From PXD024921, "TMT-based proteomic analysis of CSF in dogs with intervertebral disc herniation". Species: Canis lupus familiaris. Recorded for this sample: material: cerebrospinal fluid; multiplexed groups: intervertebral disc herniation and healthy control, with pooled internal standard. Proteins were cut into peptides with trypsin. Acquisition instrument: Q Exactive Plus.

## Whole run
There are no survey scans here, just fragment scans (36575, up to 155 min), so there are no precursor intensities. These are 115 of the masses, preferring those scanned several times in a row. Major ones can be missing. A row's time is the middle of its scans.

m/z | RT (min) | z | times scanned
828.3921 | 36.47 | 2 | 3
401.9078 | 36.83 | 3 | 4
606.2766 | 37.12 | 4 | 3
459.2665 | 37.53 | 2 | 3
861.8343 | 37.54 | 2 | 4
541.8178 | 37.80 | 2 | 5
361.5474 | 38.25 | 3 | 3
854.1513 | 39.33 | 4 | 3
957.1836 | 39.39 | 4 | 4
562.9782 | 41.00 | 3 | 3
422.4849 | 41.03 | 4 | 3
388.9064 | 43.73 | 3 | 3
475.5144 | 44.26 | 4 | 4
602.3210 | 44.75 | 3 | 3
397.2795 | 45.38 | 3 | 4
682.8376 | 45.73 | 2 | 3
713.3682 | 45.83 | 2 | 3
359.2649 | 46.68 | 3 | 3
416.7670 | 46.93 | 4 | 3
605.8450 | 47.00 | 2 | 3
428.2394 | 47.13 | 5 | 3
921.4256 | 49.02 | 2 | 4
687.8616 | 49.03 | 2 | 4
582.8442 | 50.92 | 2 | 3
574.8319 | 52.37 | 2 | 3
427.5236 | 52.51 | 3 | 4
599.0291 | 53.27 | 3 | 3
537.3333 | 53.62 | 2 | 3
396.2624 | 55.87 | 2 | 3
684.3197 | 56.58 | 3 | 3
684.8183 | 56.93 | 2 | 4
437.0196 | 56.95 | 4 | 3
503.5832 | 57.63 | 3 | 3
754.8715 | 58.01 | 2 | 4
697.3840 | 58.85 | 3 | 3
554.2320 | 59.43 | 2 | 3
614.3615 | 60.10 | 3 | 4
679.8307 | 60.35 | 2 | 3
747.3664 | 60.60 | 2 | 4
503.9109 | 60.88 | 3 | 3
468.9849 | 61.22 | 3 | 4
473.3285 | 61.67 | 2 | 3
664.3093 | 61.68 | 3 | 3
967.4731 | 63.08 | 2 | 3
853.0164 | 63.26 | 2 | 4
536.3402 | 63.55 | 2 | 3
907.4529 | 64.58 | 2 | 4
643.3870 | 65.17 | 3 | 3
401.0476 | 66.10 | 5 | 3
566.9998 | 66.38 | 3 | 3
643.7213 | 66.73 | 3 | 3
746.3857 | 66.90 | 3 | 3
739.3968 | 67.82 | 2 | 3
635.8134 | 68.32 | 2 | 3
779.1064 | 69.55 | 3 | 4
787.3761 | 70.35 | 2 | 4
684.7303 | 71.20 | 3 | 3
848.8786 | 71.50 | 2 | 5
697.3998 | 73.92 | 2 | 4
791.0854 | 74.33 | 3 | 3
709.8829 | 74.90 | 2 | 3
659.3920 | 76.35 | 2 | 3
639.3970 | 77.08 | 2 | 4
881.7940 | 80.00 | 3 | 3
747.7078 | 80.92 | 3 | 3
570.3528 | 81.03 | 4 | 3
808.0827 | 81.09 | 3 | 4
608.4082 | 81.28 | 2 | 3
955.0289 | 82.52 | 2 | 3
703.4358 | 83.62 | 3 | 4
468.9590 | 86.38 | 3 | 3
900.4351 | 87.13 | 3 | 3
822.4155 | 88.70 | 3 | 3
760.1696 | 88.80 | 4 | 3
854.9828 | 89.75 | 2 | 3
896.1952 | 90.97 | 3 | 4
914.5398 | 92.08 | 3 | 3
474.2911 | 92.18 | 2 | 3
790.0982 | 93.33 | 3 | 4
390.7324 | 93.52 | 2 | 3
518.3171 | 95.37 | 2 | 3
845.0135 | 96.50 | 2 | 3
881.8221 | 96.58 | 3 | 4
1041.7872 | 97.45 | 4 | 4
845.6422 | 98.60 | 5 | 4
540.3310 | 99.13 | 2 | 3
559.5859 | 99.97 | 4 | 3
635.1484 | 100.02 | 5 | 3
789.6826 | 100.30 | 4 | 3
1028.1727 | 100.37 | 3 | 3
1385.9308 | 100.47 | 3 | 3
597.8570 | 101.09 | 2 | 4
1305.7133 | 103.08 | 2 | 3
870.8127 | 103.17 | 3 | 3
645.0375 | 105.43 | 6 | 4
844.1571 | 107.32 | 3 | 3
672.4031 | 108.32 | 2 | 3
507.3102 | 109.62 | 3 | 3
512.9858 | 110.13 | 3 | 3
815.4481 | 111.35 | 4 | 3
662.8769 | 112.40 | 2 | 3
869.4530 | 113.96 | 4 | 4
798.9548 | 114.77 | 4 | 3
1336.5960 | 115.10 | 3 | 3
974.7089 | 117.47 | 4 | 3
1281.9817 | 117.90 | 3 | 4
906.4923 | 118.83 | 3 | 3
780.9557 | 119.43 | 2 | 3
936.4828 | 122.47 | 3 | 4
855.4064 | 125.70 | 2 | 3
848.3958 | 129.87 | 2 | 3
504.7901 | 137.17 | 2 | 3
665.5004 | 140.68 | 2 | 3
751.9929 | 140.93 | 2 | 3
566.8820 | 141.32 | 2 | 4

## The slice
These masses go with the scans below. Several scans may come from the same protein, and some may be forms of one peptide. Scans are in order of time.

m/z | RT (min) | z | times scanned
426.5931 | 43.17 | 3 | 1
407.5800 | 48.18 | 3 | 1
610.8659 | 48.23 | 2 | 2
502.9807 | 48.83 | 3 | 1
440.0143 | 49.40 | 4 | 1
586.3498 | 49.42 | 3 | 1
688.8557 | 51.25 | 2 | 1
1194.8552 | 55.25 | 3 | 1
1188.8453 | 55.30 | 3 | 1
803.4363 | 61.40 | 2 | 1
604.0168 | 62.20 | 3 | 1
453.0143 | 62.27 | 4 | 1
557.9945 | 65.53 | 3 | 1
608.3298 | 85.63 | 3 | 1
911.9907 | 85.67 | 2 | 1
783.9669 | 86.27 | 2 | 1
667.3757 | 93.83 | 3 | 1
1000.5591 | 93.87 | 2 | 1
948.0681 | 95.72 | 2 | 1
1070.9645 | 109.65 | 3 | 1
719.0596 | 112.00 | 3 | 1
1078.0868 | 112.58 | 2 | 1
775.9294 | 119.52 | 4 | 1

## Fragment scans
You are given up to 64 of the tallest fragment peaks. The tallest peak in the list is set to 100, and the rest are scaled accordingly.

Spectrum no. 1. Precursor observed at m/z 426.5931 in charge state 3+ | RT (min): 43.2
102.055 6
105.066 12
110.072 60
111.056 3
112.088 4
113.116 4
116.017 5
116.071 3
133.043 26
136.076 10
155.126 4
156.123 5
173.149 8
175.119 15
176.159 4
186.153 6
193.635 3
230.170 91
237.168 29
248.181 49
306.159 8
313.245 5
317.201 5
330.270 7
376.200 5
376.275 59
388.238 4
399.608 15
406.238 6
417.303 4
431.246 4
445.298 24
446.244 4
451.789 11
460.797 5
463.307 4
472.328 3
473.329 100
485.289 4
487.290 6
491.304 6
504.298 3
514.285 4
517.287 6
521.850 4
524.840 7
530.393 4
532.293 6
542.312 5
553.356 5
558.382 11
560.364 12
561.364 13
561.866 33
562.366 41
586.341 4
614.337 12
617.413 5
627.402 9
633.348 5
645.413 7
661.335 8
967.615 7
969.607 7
Interpretation: K(tmt)SLSC(cam)PK(tmt), 65%
From: C4a anaphylatoxin (LOC481722, A0A8P0PB17), if the peptide is right
Peak labels:
| m/z | ion |
|---|---|
| 133.04 | Imm-C(cam) |
| 230.17 | intact tag |
| 237.17 | y2++ |
| 330.27 | a1 |
| 376.28 | y1 |
| 417.30 | a2 |
| 445.30 | b2 |
| 473.33 | y2 |
| 558.38 | b3 |
| 627.40 | b4-H2O |
| 645.41 | b4 |

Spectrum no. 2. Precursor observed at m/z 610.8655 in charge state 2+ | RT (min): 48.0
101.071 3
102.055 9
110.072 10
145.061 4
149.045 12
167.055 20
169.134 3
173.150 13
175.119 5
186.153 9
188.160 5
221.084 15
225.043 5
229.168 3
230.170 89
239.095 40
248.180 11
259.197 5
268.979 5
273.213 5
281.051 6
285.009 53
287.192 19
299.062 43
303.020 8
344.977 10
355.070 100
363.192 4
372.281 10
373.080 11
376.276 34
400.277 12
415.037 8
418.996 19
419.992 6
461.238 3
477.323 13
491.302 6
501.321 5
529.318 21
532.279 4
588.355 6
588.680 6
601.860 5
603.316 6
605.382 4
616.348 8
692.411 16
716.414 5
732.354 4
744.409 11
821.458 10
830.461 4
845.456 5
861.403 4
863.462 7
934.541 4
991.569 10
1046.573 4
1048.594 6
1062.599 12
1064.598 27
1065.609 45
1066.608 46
Interpretation: (tmt)-GLESQTK(tmt), 99%
From: C4a anaphylatoxin (LOC481722, A0A8P0PB17)
Peak labels:
| m/z | ion |
|---|---|
| 101.07 | Imm-Q |
| 102.06 | Imm-E |
| 230.17 | intact tag |
| 259.20 | a1 |
| 287.19 | b1 |
| 372.28 | a2 |
| 376.28 | y1 |
| 400.28 | b2 |
| 477.32 | y2 |
| 501.32 | a3 |
| 529.32 | b3 |
| 588.36 | y3-NH3 |
| 601.86 | p-H2O++ |
| 605.38 | y3 |
| 616.35 | b4 |
| 692.41 | y4 |
| 716.41 | a5 |
| 744.41 | b5 |
| 821.46 | y5 |
| 845.46 | b6 |
| 934.54 | y6 |

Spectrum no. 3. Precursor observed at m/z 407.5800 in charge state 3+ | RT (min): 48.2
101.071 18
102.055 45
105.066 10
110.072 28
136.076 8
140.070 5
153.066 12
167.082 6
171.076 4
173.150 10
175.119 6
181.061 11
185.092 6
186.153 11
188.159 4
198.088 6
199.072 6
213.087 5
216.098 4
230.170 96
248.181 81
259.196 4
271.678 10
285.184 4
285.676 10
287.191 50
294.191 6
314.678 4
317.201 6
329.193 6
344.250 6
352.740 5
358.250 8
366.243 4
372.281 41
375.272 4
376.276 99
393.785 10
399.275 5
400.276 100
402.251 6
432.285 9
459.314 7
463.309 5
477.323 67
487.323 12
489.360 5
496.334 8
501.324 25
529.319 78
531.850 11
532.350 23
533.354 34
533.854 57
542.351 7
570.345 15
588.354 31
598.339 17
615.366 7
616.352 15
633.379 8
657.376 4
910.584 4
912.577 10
Same neutral mass as scan 2, at another charge and at about the same time. The peaks in common include scan 2's b1, b2, b3, b4, y1 and y2.
Interpretation: (tmt)-GLESQTK(tmt), 99%
From: C4a anaphylatoxin (LOC481722, A0A8P0PB17)
Peak labels:
| m/z | ion |
|---|---|
| 101.07 | Imm-Q |
| 102.06 | Imm-E |
| 198.09 | int SQ-H2O |
| 216.10 | int SQ |
| 230.17 | intact tag |
| 259.20 | a1 |
| 287.19 | b1 |
| 294.19 | y3-H2O++ |
| 372.28 | a2 |
| 376.28 | y1 |
| 400.28 | b2 |
| 459.31 | y2-H2O |
| 477.32 | y2 |
| 501.32 | a3 |
| 529.32 | b3 |
| 588.35 | y3-NH3 |
| 598.34 | b4-H2O |
| 616.35 | b4 |

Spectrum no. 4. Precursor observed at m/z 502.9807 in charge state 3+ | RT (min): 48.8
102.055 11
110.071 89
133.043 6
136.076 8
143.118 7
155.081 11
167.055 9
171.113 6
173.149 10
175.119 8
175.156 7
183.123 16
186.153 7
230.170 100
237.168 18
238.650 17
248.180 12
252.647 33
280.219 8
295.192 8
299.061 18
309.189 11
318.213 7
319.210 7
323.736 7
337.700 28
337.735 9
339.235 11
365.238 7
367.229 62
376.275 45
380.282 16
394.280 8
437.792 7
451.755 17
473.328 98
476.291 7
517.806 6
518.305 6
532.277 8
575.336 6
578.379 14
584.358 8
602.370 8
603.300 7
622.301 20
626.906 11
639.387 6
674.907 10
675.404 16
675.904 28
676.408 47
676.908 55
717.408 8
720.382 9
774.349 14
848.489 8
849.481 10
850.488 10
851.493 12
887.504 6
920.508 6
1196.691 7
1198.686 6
Interpretation: (tmt)-K(tmt)SLSC(cam)PK(tmt), 99%
From: C4a anaphylatoxin (LOC481722, A0A8P0PB17)
Peak labels:
| m/z | ion |
|---|---|
| 133.04 | Imm-C(cam) |
| 230.17 | intact tag |
| 237.17 | y2++ |
| 337.74 | b2++ |
| 376.28 | y1 |
| 394.28 | b3++ |
| 437.79 | b4++ |
| 451.76 | y6-H2O++ |
| 473.33 | y2 |
| 517.81 | b5++ |
| 518.31 | b5++ isotope |
| 920.51 | y6 |

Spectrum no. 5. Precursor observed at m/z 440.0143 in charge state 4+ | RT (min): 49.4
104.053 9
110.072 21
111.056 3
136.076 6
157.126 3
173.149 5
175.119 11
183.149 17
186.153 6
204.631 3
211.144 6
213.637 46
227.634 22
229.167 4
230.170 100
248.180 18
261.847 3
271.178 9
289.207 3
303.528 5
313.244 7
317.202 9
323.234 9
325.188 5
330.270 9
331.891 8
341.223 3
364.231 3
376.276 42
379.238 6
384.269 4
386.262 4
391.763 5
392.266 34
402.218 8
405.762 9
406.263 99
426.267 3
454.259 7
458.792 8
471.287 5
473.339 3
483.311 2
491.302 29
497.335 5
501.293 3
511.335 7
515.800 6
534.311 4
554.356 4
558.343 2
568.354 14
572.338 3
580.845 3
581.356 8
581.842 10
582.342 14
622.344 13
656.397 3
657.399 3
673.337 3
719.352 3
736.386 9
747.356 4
Interpretation: (tmt)-SHK(tmt)PLNMDK(tmt), 99%
From: C4a anaphylatoxin (LOC481722, A0A8P0PB17)
Peak labels:
| m/z | ion |
|---|---|
| 104.05 | Imm-M |
| 110.07 | Imm-H |
| 183.15 | int PL-CO |
| 211.14 | int PL |
| 227.63 | b2++ |
| 230.17 | intact tag |
| 271.18 | b3+++ |
| 289.21 | a1 |
| 303.53 | b4+++ |
| 317.20 | b1 |
| 325.19 | int PLN |
| 341.22 | b5+++ |
| 376.28 | y1 |
| 379.24 | b6+++ |
| 406.26 | b3++ |
| 426.27 | a2 |
| 454.26 | b2 |
| 491.30 | y2 |
| 511.34 | b5++ |
| 568.35 | b6++ |
| 622.34 | y3 |
| 736.39 | y4 |

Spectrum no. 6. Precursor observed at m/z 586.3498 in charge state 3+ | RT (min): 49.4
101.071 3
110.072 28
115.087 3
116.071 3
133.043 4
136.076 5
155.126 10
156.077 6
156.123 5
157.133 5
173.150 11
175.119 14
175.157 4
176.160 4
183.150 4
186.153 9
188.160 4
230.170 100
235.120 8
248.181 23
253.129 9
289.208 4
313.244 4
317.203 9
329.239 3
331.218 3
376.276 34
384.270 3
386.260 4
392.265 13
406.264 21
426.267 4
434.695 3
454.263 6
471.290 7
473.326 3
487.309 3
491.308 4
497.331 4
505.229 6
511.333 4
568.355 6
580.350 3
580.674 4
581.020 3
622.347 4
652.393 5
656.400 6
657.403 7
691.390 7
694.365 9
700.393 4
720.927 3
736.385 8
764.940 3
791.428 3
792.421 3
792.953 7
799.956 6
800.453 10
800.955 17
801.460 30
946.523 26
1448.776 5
The same neutral mass as scan 5, at another charge and at about the same time. Shared peaks include scan 5's b2, b3++, b5++, b6++, y1, y2, y3 and y4.
Interpretation: (tmt)-SHK(tmt)PLNMDK(tmt), 99%
From: C4a anaphylatoxin (LOC481722, A0A8P0PB17)
Peak labels:
| m/z | ion |
|---|---|
| 110.07 | Imm-H |
| 230.17 | intact tag |
| 289.21 | a1 |
| 317.20 | b1 |
| 376.28 | y1 |
| 406.26 | b3++ |
| 426.27 | a2 |
| 454.26 | b2 |
| 491.31 | y2 |
| 511.33 | b5++ |
| 568.36 | b6++ |
| 580.35 | p-H2O+++ |
| 580.67 | p-NH3+++ |
| 622.35 | y3 |
| 652.39 | y7++ |
| 691.39 | b8++ |
| 720.93 | y8++ |
| 736.39 | y4 |
| 946.52 | y6 |

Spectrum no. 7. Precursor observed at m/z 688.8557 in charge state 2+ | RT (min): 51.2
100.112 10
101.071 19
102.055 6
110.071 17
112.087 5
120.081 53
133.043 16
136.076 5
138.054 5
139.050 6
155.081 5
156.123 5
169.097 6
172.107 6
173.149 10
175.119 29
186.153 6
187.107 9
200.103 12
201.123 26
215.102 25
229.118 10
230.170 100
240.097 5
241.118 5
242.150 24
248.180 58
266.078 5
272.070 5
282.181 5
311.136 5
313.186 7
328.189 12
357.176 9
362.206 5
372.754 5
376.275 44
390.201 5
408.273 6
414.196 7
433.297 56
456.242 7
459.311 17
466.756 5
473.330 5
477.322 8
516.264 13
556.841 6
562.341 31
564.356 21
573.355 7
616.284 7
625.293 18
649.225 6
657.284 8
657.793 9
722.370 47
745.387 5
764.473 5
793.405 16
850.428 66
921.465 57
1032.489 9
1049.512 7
Interpretation: VDIQAGAC(cam)EGK(tmt), 99%
From: C4a anaphylatoxin (LOC481722, A0A8P0PB17)
Peak labels:
| m/z | ion |
|---|---|
| 101.07 | Imm-Q |
| 102.06 | Imm-E |
| 133.04 | Imm-C(cam) |
| 187.11 | a2 |
| 200.10 | int AGA |
| 215.10 | b2 |
| 230.17 | intact tag |
| 313.19 | int IQA |
| 328.19 | b3 |
| 357.18 | int DIQ |
| 376.28 | y1 |
| 433.30 | y2 |
| 456.24 | b4 |
| 516.26 | y8-H2O++ |
| 562.34 | y3 |
| 722.37 | y4 |
| 793.41 | y5 |
| 850.43 | y6 |
| 921.47 | y7 |
| 1032.49 | y8-NH3 |

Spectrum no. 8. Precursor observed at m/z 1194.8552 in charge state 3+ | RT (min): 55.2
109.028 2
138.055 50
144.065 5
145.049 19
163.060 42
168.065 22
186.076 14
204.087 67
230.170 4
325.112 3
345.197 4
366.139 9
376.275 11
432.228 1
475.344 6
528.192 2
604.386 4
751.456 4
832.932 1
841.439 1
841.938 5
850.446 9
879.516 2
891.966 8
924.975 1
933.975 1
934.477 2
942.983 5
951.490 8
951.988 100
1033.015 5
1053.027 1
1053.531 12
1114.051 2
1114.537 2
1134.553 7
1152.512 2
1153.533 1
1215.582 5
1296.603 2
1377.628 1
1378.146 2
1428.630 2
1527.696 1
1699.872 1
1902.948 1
Interpretation: (tmt)-DSNSSTQFEVK(tmt), glycosylated (about 1882 Da of glycan, composition uncertain), taking the precursor as the M+1 isotope peak, 90%
From: C4a anaphylatoxin (LOC481722, A0A8P0PB17)
Peak labels:
| m/z | ion |
|---|---|
| 138.06 | HexNAc fragment |
| 144.07 | HexNAc fragment |
| 168.07 | HexNAc-2H2O |
| 186.08 | HexNAc-H2O |
| 204.09 | HexNAc |
| 230.17 | intact tag |
| 345.20 | b1 |
| 366.14 | HexHexNAc |
| 376.28 | y1 |
| 432.23 | b2 |
| 475.34 | y2 |
| 528.19 | Hex2HexNAc |
| 604.39 | y3 |
| 751.46 | y4 |
| 850.45 | Y0++ |
| 879.52 | y5 |
| 951.99 | Y1++ |
| 1053.53 | Y2++ |
| 1134.55 | Y3++ |
| 1215.58 | Y4++ |
| 1296.60 | Y5++ |

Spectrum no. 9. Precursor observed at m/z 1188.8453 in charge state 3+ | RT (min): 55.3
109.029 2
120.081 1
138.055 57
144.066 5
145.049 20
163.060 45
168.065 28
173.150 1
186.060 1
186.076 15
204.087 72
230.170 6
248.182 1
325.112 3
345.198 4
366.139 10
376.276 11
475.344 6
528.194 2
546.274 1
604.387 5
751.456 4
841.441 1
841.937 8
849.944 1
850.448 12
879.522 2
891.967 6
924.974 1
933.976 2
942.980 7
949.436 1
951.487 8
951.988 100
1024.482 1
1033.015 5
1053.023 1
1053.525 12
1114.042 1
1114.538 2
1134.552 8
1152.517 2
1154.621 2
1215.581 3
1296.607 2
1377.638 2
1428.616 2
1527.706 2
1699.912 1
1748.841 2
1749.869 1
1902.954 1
Interpretation: (tmt)-DSN(HexNAc2Hex9)SSTQFEVK(tmt), 90%
From: C4a anaphylatoxin (LOC481722, A0A8P0PB17)
Peak labels:
| m/z | ion |
|---|---|
| 120.08 | Imm-F |
| 138.06 | HexNAc fragment |
| 144.07 | HexNAc fragment |
| 168.07 | HexNAc-2H2O |
| 186.08 | HexNAc-H2O |
| 204.09 | HexNAc |
| 230.17 | intact tag |
| 345.20 | b1 |
| 366.14 | HexHexNAc |
| 376.28 | y1 |
| 475.34 | y2 |
| 528.19 | Hex2HexNAc |
| 546.27 | b3 |
| 604.39 | y3 |
| 751.46 | y4 |
| 850.45 | Y0++ |
| 879.52 | y5 |
| 949.44 | b7 |
| 951.99 | Y1++ |
| 1053.53 | Y2++ |
| 1134.55 | Y3++ |
| 1154.62 | y8 |
| 1215.58 | Y4++ |
| 1296.61 | Y5++ |
| 1699.91 | Y0 |
| 1902.95 | Y1 |

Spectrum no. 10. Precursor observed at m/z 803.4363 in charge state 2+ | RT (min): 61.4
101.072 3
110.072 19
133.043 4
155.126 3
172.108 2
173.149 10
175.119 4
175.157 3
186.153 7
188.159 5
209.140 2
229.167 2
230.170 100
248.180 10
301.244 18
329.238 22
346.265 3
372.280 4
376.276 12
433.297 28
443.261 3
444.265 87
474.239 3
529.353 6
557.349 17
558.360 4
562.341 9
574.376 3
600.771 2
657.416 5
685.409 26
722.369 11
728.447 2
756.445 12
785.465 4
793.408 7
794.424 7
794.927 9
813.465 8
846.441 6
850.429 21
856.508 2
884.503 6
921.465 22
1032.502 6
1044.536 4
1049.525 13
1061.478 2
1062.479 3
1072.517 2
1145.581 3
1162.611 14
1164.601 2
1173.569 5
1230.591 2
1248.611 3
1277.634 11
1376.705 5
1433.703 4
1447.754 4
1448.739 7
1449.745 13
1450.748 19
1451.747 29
Compared with scan 7, this peptide measures about 229.16 Da heavier. Recurring here: that scan's y1, y2, y3, y4, y5, y6 and y7. Moved by the same mass: scan 7's b2 to 444.27, b3 to 557.35, b4 to 685.41.
Interpretation: (tmt)-VDIQAGAC(cam)EGK(tmt), 99%
From: C4a anaphylatoxin (LOC481722, A0A8P0PB17)
Peak labels:
| m/z | ion |
|---|---|
| 101.07 | Imm-Q |
| 133.04 | Imm-C(cam) |
| 230.17 | intact tag |
| 301.24 | a1 |
| 329.24 | b1 |
| 376.28 | y1 |
| 433.30 | y2 |
| 444.27 | b2 |
| 529.35 | a3 |
| 557.35 | b3 |
| 562.34 | y3 |
| 657.42 | a4 |
| 685.41 | b4 |
| 722.37 | y4 |
| 728.45 | a5 |
| 756.45 | b5 |
| 793.41 | y5 |
| 794.42 | p-H2O++ |
| 794.93 | p-NH3++ |
| 813.47 | b6 |
| 850.43 | y6 |
| 856.51 | a7 |
| 884.50 | b7 |
| 921.47 | y7 |
| 1032.50 | y8-NH3 |
| 1044.54 | b8 |
| 1049.53 | y8 |
| 1145.58 | y9-NH3 |
| 1162.61 | y9 |
| 1173.57 | b9 |
| 1230.59 | b10 |
| 1277.63 | y10 |

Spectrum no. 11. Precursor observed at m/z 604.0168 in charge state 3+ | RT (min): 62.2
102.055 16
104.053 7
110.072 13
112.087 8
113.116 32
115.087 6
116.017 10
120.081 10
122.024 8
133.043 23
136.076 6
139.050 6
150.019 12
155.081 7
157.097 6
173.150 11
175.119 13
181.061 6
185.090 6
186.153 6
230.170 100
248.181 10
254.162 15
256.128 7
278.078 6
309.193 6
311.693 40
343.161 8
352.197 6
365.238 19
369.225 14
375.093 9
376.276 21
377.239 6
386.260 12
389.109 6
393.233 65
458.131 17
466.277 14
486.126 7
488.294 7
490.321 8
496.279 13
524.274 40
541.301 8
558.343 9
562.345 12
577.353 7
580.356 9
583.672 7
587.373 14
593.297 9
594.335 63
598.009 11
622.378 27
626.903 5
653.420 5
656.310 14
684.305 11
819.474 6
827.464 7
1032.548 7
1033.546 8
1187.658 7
Interpretation: (tmt)-FLSIERPDPRPPR with an M+1 precursor, 99%
From: C4a anaphylatoxin (LOC481722, A0A8P0PB17)
Peak labels:
| m/z | ion |
|---|---|
| 102.06 | Imm-E |
| 112.09 | Imm-R-NH3 |
| 120.08 | Imm-F |
| 175.12 | y1 |
| 230.17 | intact tag |
| 254.16 | y2-H2O |
| 311.69 | y5++ |
| 352.20 | y3-NH3 |
| 369.23 | y3 |
| 377.24 | b1 |
| 488.29 | b6++ |
| 490.32 | b2 |
| 577.35 | b3 |
| 594.34 | b8++ |
| 598.01 | p-NH3+++ |
| 622.38 | y5 |
| 819.47 | b5 |
| 1187.66 | b8 |

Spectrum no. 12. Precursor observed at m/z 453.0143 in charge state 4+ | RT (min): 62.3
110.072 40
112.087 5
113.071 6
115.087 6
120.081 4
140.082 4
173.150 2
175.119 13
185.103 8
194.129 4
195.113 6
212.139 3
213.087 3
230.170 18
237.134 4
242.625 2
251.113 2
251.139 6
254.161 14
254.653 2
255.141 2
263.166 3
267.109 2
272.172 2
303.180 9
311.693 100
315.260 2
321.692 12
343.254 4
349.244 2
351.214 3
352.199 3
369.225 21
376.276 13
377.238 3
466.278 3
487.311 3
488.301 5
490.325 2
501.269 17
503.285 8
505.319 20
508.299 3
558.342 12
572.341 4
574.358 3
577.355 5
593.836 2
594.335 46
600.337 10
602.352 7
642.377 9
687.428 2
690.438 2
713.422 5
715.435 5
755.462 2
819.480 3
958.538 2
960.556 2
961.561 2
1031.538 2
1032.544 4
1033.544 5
Interpretation: (tmt)-FLSIERPDPRPPR, 99%
From: C4a anaphylatoxin (LOC481722, A0A8P0PB17)
Peak labels:
| m/z | ion |
|---|---|
| 112.09 | Imm-R-NH3 |
| 120.08 | Imm-F |
| 175.12 | y1 |
| 195.11 | int PP |
| 213.09 | int PD |
| 230.17 | intact tag |
| 254.16 | y2-H2O |
| 254.65 | y4-NH3++ |
| 263.17 | y4++ |
| 272.17 | y2 |
| 303.18 | y5-NH3++ |
| 311.69 | y5++ |
| 349.24 | a1 |
| 351.21 | y3-H2O |
| 352.20 | y3-NH3 |
| 369.23 | y3 |
| 377.24 | b1 |
| 490.33 | b2 |
| 508.30 | y4-NH3 |
| 577.36 | b3 |
| 594.34 | b8++ |
| 690.44 | b4 |
| 819.48 | b5 |
Apparently also in the isolation window: (tmt)-LC(cam)VLHEK(tmt), charge 3, m/z 452.94; its peaks: y1 376.28, b2 503.29, y2 505.32, b3 602.35, y3 642.38, b4 715.44, y4 755.46

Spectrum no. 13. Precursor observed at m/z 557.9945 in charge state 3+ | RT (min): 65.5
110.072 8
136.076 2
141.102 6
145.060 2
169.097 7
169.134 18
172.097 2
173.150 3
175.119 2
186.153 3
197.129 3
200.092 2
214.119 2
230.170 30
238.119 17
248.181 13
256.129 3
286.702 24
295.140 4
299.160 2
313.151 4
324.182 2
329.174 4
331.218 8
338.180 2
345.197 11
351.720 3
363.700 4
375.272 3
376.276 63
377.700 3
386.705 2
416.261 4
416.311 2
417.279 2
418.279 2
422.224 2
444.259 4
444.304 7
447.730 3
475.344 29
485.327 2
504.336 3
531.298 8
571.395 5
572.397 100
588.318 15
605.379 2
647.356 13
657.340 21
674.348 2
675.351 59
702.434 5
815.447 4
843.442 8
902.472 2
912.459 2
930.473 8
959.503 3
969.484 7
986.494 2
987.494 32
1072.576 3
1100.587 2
Interpretation: (tmt)-DVSGSPASGIPVK(tmt), 99%
From: C4a anaphylatoxin (LOC481722, A0A8P0PB17)
Peak labels:
| m/z | ion |
|---|---|
| 141.10 | int PA-CO |
| 145.06 | int SG |
| 169.10 | int PA |
| 169.13 | int PV-CO |
| 197.13 | int PV |
| 230.17 | intact tag |
| 238.12 | int SPA-H2O |
| 256.13 | int SPA |
| 286.70 | y3++ |
| 313.15 | int GSPA |
| 345.20 | b1 |
| 376.28 | y1 |
| 475.34 | y2 |
| 531.30 | b3 |
| 572.40 | y3 |
| 588.32 | b4 |
| 647.36 | a5 |
| 657.34 | b5-H2O |
| 675.35 | b5 |
| 815.45 | a7 |
| 843.44 | b7 |
| 902.47 | a8 |
| 912.46 | b8-H2O |
| 930.47 | b8 |
| 959.50 | a9 |
| 969.48 | b9-H2O |
| 987.49 | b9 |
| 1072.58 | a10 |
| 1100.59 | b10 |

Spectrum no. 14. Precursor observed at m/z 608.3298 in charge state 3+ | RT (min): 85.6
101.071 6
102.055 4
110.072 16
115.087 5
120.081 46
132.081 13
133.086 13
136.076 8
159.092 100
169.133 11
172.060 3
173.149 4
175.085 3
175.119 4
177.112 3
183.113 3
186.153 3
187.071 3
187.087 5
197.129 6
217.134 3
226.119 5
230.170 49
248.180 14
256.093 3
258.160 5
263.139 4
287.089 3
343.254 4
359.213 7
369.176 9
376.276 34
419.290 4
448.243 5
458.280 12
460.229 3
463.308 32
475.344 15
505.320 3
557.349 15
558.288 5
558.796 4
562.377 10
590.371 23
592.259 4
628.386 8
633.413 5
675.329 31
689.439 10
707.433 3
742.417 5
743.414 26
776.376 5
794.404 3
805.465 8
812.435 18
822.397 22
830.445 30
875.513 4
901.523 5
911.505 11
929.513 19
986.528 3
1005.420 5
Interpretation: (tmt)-GSWDFPVGDAVSK(tmt), 99%
From: C4a anaphylatoxin (LOC481722, A0A8P0PB17)
Peak labels:
| m/z | ion |
|---|---|
| 120.08 | Imm-F |
| 159.09 | Imm-W |
| 230.17 | intact tag |
| 369.18 | int PVGD |
| 376.28 | y1 |
| 463.31 | y2 |
| 562.38 | y3 |
| 633.41 | y4 |
| 675.33 | b4 |
| 794.40 | a5 |
| 805.47 | y6 |
| 822.40 | b5 |

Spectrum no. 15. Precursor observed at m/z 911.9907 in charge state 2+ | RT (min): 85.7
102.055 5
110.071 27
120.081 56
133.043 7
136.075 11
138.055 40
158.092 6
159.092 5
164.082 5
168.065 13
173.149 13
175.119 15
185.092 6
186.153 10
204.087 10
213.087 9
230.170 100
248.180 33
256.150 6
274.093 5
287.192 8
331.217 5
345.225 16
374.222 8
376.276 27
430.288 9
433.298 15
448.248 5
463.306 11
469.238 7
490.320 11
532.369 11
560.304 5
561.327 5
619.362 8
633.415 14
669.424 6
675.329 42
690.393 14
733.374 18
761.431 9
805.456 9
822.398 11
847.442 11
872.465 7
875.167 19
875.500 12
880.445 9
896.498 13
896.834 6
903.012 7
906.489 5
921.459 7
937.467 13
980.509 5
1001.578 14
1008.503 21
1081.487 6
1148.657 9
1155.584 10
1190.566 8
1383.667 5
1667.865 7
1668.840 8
Same neutral mass as scan 14, at another charge and at about the same time. The peaks in common include that scan's b4, b5, y1, y2, y4 and y6.
Interpretation: (tmt)-GSWDFPVGDAVSK(tmt), 99%
From: C4a anaphylatoxin (LOC481722, A0A8P0PB17)
Peak labels:
| m/z | ion |
|---|---|
| 120.08 | Imm-F |
| 159.09 | Imm-W |
| 230.17 | intact tag |
| 287.19 | b1 |
| 374.22 | b2 |
| 376.28 | y1 |
| 463.31 | y2 |
| 560.30 | b3 |
| 633.42 | y4 |
| 675.33 | b4 |
| 805.46 | y6 |
| 822.40 | b5 |
| 1001.58 | y8 |
| 1148.66 | y9 |
| 1190.57 | b9 |

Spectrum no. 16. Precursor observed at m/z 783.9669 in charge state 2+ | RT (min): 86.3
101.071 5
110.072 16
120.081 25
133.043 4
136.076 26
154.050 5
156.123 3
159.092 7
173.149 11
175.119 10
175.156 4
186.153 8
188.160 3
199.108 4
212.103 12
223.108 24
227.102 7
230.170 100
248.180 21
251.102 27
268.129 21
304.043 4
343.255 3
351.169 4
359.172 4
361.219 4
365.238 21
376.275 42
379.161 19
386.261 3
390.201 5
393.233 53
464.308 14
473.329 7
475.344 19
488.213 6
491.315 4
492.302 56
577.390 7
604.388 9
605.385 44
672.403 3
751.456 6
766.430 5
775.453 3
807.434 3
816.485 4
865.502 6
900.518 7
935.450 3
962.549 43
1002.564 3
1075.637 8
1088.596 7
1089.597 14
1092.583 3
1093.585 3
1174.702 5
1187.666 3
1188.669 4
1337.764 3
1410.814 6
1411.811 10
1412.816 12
Interpretation: (tmt)-YVLPNFEVK(tmt), 99%
From: C4a anaphylatoxin (LOC481722, A0A8P0PB17)
Peak labels:
| m/z | ion |
|---|---|
| 120.08 | Imm-F |
| 136.08 | Imm-Y |
| 212.10 | int PN |
| 230.17 | intact tag |
| 359.17 | int PNF |
| 365.24 | a1 |
| 376.28 | y1 |
| 393.23 | b1 |
| 464.31 | a2 |
| 475.34 | y2 |
| 488.21 | int PNFE |
| 492.30 | b2 |
| 577.39 | a3 |
| 604.39 | y3 |
| 605.39 | b3 |
| 751.46 | y4 |
| 775.45 | p-NH3++ |
| 816.49 | b5 |
| 865.50 | y5 |
| 962.55 | y6 |
| 1075.64 | y7 |
| 1092.58 | b7 |
| 1093.59 | b7 isotope |
| 1174.70 | y8 |

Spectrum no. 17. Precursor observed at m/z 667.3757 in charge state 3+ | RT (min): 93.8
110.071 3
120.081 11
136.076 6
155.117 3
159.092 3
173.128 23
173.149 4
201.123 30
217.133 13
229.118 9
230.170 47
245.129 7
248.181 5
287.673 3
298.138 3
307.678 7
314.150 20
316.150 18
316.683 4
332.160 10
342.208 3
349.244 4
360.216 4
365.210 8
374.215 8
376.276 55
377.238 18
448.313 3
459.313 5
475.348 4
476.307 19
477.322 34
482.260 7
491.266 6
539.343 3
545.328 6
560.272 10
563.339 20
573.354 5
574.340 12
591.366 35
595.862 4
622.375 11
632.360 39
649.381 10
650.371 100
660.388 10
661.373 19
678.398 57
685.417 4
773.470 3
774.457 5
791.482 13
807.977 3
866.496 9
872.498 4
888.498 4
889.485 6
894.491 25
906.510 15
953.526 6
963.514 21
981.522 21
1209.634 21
Interpretation: (tmt)-FVSSPFSLDLSNTK(tmt), 99%
From: C4a anaphylatoxin (LOC481722, A0A8P0PB17)
Peak labels:
| m/z | ion |
|---|---|
| 120.08 | Imm-F |
| 173.13 | int SL-CO |
| 201.12 | int SL |
| 217.13 | int PF-CO |
| 229.12 | int LD |
| 230.17 | intact tag |
| 245.13 | int PF |
| 287.67 | y3-NH3++ |
| 298.14 | int SLD-H2O |
| 314.15 | int SPF-H2O |
| 316.15 | int SLD |
| 332.16 | int SPF |
| 349.24 | a1 |
| 376.28 | y1 |
| 377.24 | b1 |
| 448.31 | a2 |
| 459.31 | y2-H2O |
| 476.31 | b2 |
| 477.32 | y2 |
| 545.33 | b3-H2O |
| 560.27 | int PFSLD |
| 563.34 | b3 |
| 573.35 | y3-H2O |
| 574.34 | y3-NH3 |
| 591.37 | y3 |
| 622.38 | a4 |
| 632.36 | b4-H2O |
| 650.37 | b4 |
| 660.39 | y4-H2O |
| 661.37 | p-H2O+++ |
| 678.40 | y4 |
| 773.47 | y5-H2O |
| 774.46 | y5-NH3 |
| 791.48 | y5 |
| 866.50 | a6 |
| 888.50 | y6-H2O |
| 889.49 | y6-NH3 |
| 894.49 | b6 |
| 906.51 | y6 |
| 953.53 | a7 |
| 963.51 | b7-H2O |
| 981.52 | b7 |
| 1209.63 | b9 |

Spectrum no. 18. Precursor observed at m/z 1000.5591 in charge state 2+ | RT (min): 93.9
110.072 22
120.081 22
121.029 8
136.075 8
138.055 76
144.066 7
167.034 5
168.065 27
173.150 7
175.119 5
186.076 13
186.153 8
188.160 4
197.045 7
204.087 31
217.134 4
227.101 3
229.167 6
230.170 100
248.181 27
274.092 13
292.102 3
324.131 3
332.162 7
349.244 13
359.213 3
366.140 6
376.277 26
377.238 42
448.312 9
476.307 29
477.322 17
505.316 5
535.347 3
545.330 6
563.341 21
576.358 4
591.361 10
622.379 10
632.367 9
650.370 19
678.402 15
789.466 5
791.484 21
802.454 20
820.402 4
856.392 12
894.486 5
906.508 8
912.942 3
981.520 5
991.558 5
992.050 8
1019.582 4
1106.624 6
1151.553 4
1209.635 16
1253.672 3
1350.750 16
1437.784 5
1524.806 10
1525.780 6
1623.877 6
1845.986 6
Same neutral mass as scan 17, at another charge and at about the same time. Shared peaks include scan 17's b7, b9, y1, y2, y3, y4, y5 and y6.
Interpretation: (tmt)-FVSSPFSLDLSNTK(tmt), 99%
From: C4a anaphylatoxin (LOC481722, A0A8P0PB17)
Peak labels:
| m/z | ion |
|---|---|
| 120.08 | Imm-F |
| 230.17 | intact tag |
| 332.16 | int SPF |
| 349.24 | a1 |
| 376.28 | y1 |
| 377.24 | b1 |
| 448.31 | a2 |
| 476.31 | b2 |
| 477.32 | y2 |
| 535.35 | a3 |
| 545.33 | b3-H2O |
| 563.34 | b3 |
| 591.36 | y3 |
| 622.38 | a4 |
| 632.37 | b4-H2O |
| 650.37 | b4 |
| 678.40 | y4 |
| 791.48 | y5 |
| 894.49 | b6 |
| 906.51 | y6 |
| 981.52 | b7 |
| 991.56 | p-H2O++ |
| 992.05 | p-NH3++ |
| 1019.58 | y7 |
| 1106.62 | y8 |
| 1209.64 | b9 |
| 1253.67 | y9 |
| 1350.75 | y10 |
| 1437.78 | y11 |
| 1524.81 | y12 |
| 1623.88 | y13 |

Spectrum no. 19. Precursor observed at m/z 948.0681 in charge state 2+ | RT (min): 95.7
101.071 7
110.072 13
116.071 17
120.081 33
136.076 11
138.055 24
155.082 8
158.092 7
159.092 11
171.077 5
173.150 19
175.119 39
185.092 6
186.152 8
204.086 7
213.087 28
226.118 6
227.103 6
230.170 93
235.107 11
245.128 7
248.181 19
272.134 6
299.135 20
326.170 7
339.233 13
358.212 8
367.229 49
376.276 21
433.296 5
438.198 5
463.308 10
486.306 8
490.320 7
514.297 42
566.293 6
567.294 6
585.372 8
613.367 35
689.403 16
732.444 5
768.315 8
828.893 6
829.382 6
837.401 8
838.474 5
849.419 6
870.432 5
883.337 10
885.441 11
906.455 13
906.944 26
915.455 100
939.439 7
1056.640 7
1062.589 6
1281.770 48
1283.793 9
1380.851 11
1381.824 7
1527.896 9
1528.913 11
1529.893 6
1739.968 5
Interpretation: (tmt)-HFVPGAPFLLQALVR with an M+1 precursor, 80%
From: C4a anaphylatoxin (LOC481722, A0A8P0PB17), if the peptide is right
Peak labels:
| m/z | ion |
|---|---|
| 101.07 | Imm-Q |
| 110.07 | Imm-H |
| 120.08 | Imm-F |
| 158.09 | y1-NH3 |
| 175.12 | y1 |
| 226.12 | int PGA |
| 230.17 | intact tag |
| 339.23 | a1 |
| 358.21 | int PFL |
| 367.23 | b1 |
| 486.31 | a2 |
| 514.30 | b2 |
| 585.37 | a3 |
| 613.37 | b3 |
| 838.47 | b6 |
| 1281.77 | y12 |
| 1380.85 | y13 |
| 1527.90 | y14 |

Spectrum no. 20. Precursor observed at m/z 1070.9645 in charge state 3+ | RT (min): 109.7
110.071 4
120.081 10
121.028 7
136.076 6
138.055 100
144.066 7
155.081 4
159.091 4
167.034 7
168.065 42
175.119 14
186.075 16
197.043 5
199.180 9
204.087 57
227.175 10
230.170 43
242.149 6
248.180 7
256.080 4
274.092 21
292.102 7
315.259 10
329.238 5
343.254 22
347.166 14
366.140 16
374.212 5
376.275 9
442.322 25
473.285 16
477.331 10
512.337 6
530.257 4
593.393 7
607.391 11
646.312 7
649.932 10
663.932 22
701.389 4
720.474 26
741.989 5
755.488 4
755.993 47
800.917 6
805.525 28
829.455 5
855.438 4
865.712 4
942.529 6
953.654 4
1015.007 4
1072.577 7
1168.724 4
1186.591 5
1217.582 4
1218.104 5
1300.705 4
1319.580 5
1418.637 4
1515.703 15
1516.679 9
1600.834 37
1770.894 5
Interpretation: (tmt)-IVPGK(tmt)PYILAVPGFLDEIQLDVQAR with an M+1 precursor, 99%
From: C4a anaphylatoxin (LOC481722, A0A8P0PB17)
Peak labels:
| m/z | ion |
|---|---|
| 120.08 | Imm-F |
| 136.08 | Imm-Y |
| 175.12 | y1 |
| 230.17 | intact tag |
| 315.26 | a1 |
| 343.25 | b1 |
| 374.21 | y3 |
| 442.32 | b2 |
| 473.29 | y4 |
| 477.33 | b5++ |
| 512.34 | int PGK(tmt) |
| 530.26 | int PGFLD |
| 607.39 | b7++ |
| 663.93 | b8++ |
| 701.39 | y6 |
| 720.47 | b9++ |
| 755.99 | b10++ |
| 800.92 | y14++ |
| 805.53 | b11++ |
| 829.46 | y7 |
| 942.53 | y8 |
| 953.65 | b5 |
| 1186.59 | y10 |
| 1600.83 | y14 |

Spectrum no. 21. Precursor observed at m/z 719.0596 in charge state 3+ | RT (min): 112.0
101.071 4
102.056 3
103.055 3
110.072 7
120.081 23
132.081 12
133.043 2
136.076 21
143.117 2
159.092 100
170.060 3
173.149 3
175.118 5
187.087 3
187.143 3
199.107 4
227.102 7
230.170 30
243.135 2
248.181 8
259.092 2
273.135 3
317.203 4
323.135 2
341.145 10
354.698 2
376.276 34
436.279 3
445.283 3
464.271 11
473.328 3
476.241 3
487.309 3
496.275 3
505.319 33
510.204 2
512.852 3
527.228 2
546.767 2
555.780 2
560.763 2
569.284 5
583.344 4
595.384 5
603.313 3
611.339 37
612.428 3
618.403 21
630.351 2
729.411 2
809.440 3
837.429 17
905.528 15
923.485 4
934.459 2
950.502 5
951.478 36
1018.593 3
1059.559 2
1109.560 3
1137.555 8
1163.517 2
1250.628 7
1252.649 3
Interpretation: (tmt)-SFFPENWLWTLEK(tmt), 99%
From: C4a anaphylatoxin (LOC481722, A0A8P0PB17)
Peak labels:
| m/z | ion |
|---|---|
| 102.06 | Imm-E |
| 120.08 | Imm-F |
| 159.09 | Imm-W |
| 199.11 | int PE-CO |
| 227.10 | int PE |
| 230.17 | intact tag |
| 243.14 | int LE |
| 317.20 | b1 |
| 323.14 | int PEN-H2O |
| 341.15 | int PEN |
| 376.28 | y1 |
| 436.28 | a2 |
| 464.27 | b2 |
| 487.31 | y2-H2O |
| 505.32 | y2 |
| 527.23 | int PENW |
| 583.34 | a3 |
| 611.34 | b3 |
| 618.40 | y3 |
| 809.44 | a5 |
| 837.43 | b5 |
| 905.53 | y5 |
| 923.49 | a6 |
| 934.46 | b6-NH3 |
| 951.48 | b6 |
| 1109.56 | a7 |
| 1137.56 | b7 |

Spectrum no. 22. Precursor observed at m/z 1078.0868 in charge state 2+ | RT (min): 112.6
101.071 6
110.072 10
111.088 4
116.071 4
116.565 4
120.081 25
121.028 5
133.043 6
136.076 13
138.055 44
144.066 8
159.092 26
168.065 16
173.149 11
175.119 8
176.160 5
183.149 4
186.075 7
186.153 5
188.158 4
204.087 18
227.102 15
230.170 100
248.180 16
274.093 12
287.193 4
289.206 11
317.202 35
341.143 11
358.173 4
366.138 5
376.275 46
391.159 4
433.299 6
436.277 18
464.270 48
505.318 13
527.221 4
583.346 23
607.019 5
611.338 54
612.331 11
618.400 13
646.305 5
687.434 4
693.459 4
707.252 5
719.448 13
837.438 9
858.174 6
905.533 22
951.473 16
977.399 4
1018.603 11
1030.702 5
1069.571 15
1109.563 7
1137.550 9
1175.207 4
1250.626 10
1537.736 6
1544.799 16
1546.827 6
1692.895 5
Same neutral mass as scan 21, in a different charge state. The peaks in common include that scan's b3, b5, b6, b7, y1, y2, y3 and y5.
Interpretation: (tmt)-SFFPENWLWTLEK(tmt), 99%
From: C4a anaphylatoxin (LOC481722, A0A8P0PB17)
Peak labels:
| m/z | ion |
|---|---|
| 120.08 | Imm-F |
| 159.09 | Imm-W |
| 227.10 | int PE |
| 230.17 | intact tag |
| 289.21 | a1 |
| 317.20 | b1 |
| 341.14 | int PEN |
| 376.28 | y1 |
| 436.28 | a2 |
| 464.27 | b2 |
| 505.32 | y2 |
| 527.22 | int PENW |
| 583.35 | a3 |
| 611.34 | b3 |
| 618.40 | y3 |
| 719.45 | y4 |
| 837.44 | b5 |
| 905.53 | y5 |
| 951.47 | b6 |
| 1018.60 | y6 |
| 1069.57 | p-NH3++ |
| 1109.56 | a7 |
| 1137.55 | b7 |
| 1250.63 | b8 |

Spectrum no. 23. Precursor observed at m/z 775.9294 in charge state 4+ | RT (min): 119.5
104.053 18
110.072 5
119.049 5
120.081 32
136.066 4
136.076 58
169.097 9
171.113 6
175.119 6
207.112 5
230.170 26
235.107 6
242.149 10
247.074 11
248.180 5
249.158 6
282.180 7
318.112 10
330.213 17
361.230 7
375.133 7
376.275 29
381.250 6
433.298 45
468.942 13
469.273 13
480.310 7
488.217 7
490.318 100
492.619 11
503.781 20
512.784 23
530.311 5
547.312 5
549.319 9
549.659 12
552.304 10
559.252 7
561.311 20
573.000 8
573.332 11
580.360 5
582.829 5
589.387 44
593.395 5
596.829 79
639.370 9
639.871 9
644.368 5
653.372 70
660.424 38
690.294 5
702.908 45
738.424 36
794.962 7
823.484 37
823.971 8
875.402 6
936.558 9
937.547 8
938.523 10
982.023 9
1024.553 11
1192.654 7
Interpretation: (tmt)-LHLQTDSPALVALGAMDMALYAVGGK(tmt), 99%
From: C4a anaphylatoxin (LOC481722, A0A8P0PB17)
Peak labels:
| m/z | ion |
|---|---|
| 104.05 | Imm-M |
| 110.07 | Imm-H |
| 136.08 | Imm-Y |
| 169.10 | int PA |
| 171.11 | int VA |
| 207.11 | int YA-CO |
| 230.17 | intact tag |
| 235.11 | int YA |
| 242.15 | int LQ |
| 247.07 | int MD |
| 282.18 | int PAL |
| 318.11 | int AMD |
| 361.23 | b4++ |
| 375.13 | int GAMD |
| 376.28 | y1 |
| 381.25 | int PALV |
| 433.30 | y2 |
| 469.27 | b6++ |
| 480.31 | b2 |
| 490.32 | y3 |
| 503.78 | b7-H2O++ |
| 512.78 | b7++ |
| 552.30 | b8-H2O++ |
| 561.31 | b8++ |
| 589.39 | y4 |
| 593.40 | b3 |
| 596.83 | b9++ |
| 644.37 | b10-H2O++ |
| 653.37 | b10++ |
| 660.42 | y5 |
| 702.91 | b11++ |
| 738.42 | b12++ |
| 794.96 | b13++ |
| 823.48 | y6 |
| 936.56 | y7 |
| 937.55 | b6 |
| 982.02 | b17++ |
| 1024.55 | b7 |
| 1192.65 | b9 |

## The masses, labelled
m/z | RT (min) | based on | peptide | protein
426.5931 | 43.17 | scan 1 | K(tmt)SLSC(cam)PK(tmt) (uncertain) | C4a anaphylatoxin (A0A8P0PB17), if the peptide is right
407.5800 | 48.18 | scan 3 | (tmt)-GLESQTK(tmt) | C4a anaphylatoxin (A0A8P0PB17)
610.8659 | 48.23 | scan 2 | (tmt)-GLESQTK(tmt) | C4a anaphylatoxin (A0A8P0PB17)
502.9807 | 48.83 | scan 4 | (tmt)-K(tmt)SLSC(cam)PK(tmt) | C4a anaphylatoxin (A0A8P0PB17)
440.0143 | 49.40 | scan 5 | (tmt)-SHK(tmt)PLNMDK(tmt) | C4a anaphylatoxin (A0A8P0PB17)
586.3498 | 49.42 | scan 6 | (tmt)-SHK(tmt)PLNMDK(tmt) | C4a anaphylatoxin (A0A8P0PB17)
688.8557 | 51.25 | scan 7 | VDIQAGAC(cam)EGK(tmt) | C4a anaphylatoxin (A0A8P0PB17)
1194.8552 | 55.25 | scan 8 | (tmt)-DSNSSTQFEVK(tmt) carrying about 1882 Da of N-glycan of unsettled composition, taking the precursor as the M+1 isotope peak | C4a anaphylatoxin (A0A8P0PB17)
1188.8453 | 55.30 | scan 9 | (tmt)-DSN(HexNAc2Hex9)SSTQFEVK(tmt) | C4a anaphylatoxin (A0A8P0PB17)
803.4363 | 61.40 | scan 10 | (tmt)-VDIQAGAC(cam)EGK(tmt) | C4a anaphylatoxin (A0A8P0PB17)
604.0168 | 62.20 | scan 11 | (tmt)-FLSIERPDPRPPR with an M+1 precursor | C4a anaphylatoxin (A0A8P0PB17)
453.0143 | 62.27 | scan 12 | (tmt)-FLSIERPDPRPPR | C4a anaphylatoxin (A0A8P0PB17)
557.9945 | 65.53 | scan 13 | (tmt)-DVSGSPASGIPVK(tmt) | C4a anaphylatoxin (A0A8P0PB17)
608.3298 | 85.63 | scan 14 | (tmt)-GSWDFPVGDAVSK(tmt) | C4a anaphylatoxin (A0A8P0PB17)
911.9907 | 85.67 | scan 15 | (tmt)-GSWDFPVGDAVSK(tmt) | C4a anaphylatoxin (A0A8P0PB17)
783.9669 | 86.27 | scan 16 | (tmt)-YVLPNFEVK(tmt) | C4a anaphylatoxin (A0A8P0PB17)
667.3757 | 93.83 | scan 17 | (tmt)-FVSSPFSLDLSNTK(tmt) | C4a anaphylatoxin (A0A8P0PB17)
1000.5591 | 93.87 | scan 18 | (tmt)-FVSSPFSLDLSNTK(tmt) | C4a anaphylatoxin (A0A8P0PB17)
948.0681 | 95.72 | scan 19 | (tmt)-HFVPGAPFLLQALVR with an M+1 precursor (uncertain) | C4a anaphylatoxin (A0A8P0PB17), if the peptide is right
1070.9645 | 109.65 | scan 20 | (tmt)-IVPGK(tmt)PYILAVPGFLDEIQLDVQAR with an M+1 precursor | C4a anaphylatoxin (A0A8P0PB17)
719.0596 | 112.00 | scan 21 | (tmt)-SFFPENWLWTLEK(tmt) | C4a anaphylatoxin (A0A8P0PB17)
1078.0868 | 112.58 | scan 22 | (tmt)-SFFPENWLWTLEK(tmt) | C4a anaphylatoxin (A0A8P0PB17)
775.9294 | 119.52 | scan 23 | (tmt)-LHLQTDSPALVALGAMDMALYAVGGK(tmt) | C4a anaphylatoxin (A0A8P0PB17)

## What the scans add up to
- Scans 2, 3, 4, 5, 6, 7, 8, 9, 10, 11, 12, 13, 14, 15, 16, 17, 18, 20, 21, 22 and 23: 13 peptides of C4a anaphylatoxin (LOC481722, A0A8P0PB17). These scans cover residues 376-386, 388-421, 450-456, 514-527, 544-556, 624-636, 713-723, 742-776, 818-824, 930-942 and 1071-1083 of its 1898 residues. Scans 1 and 19 may belong here too.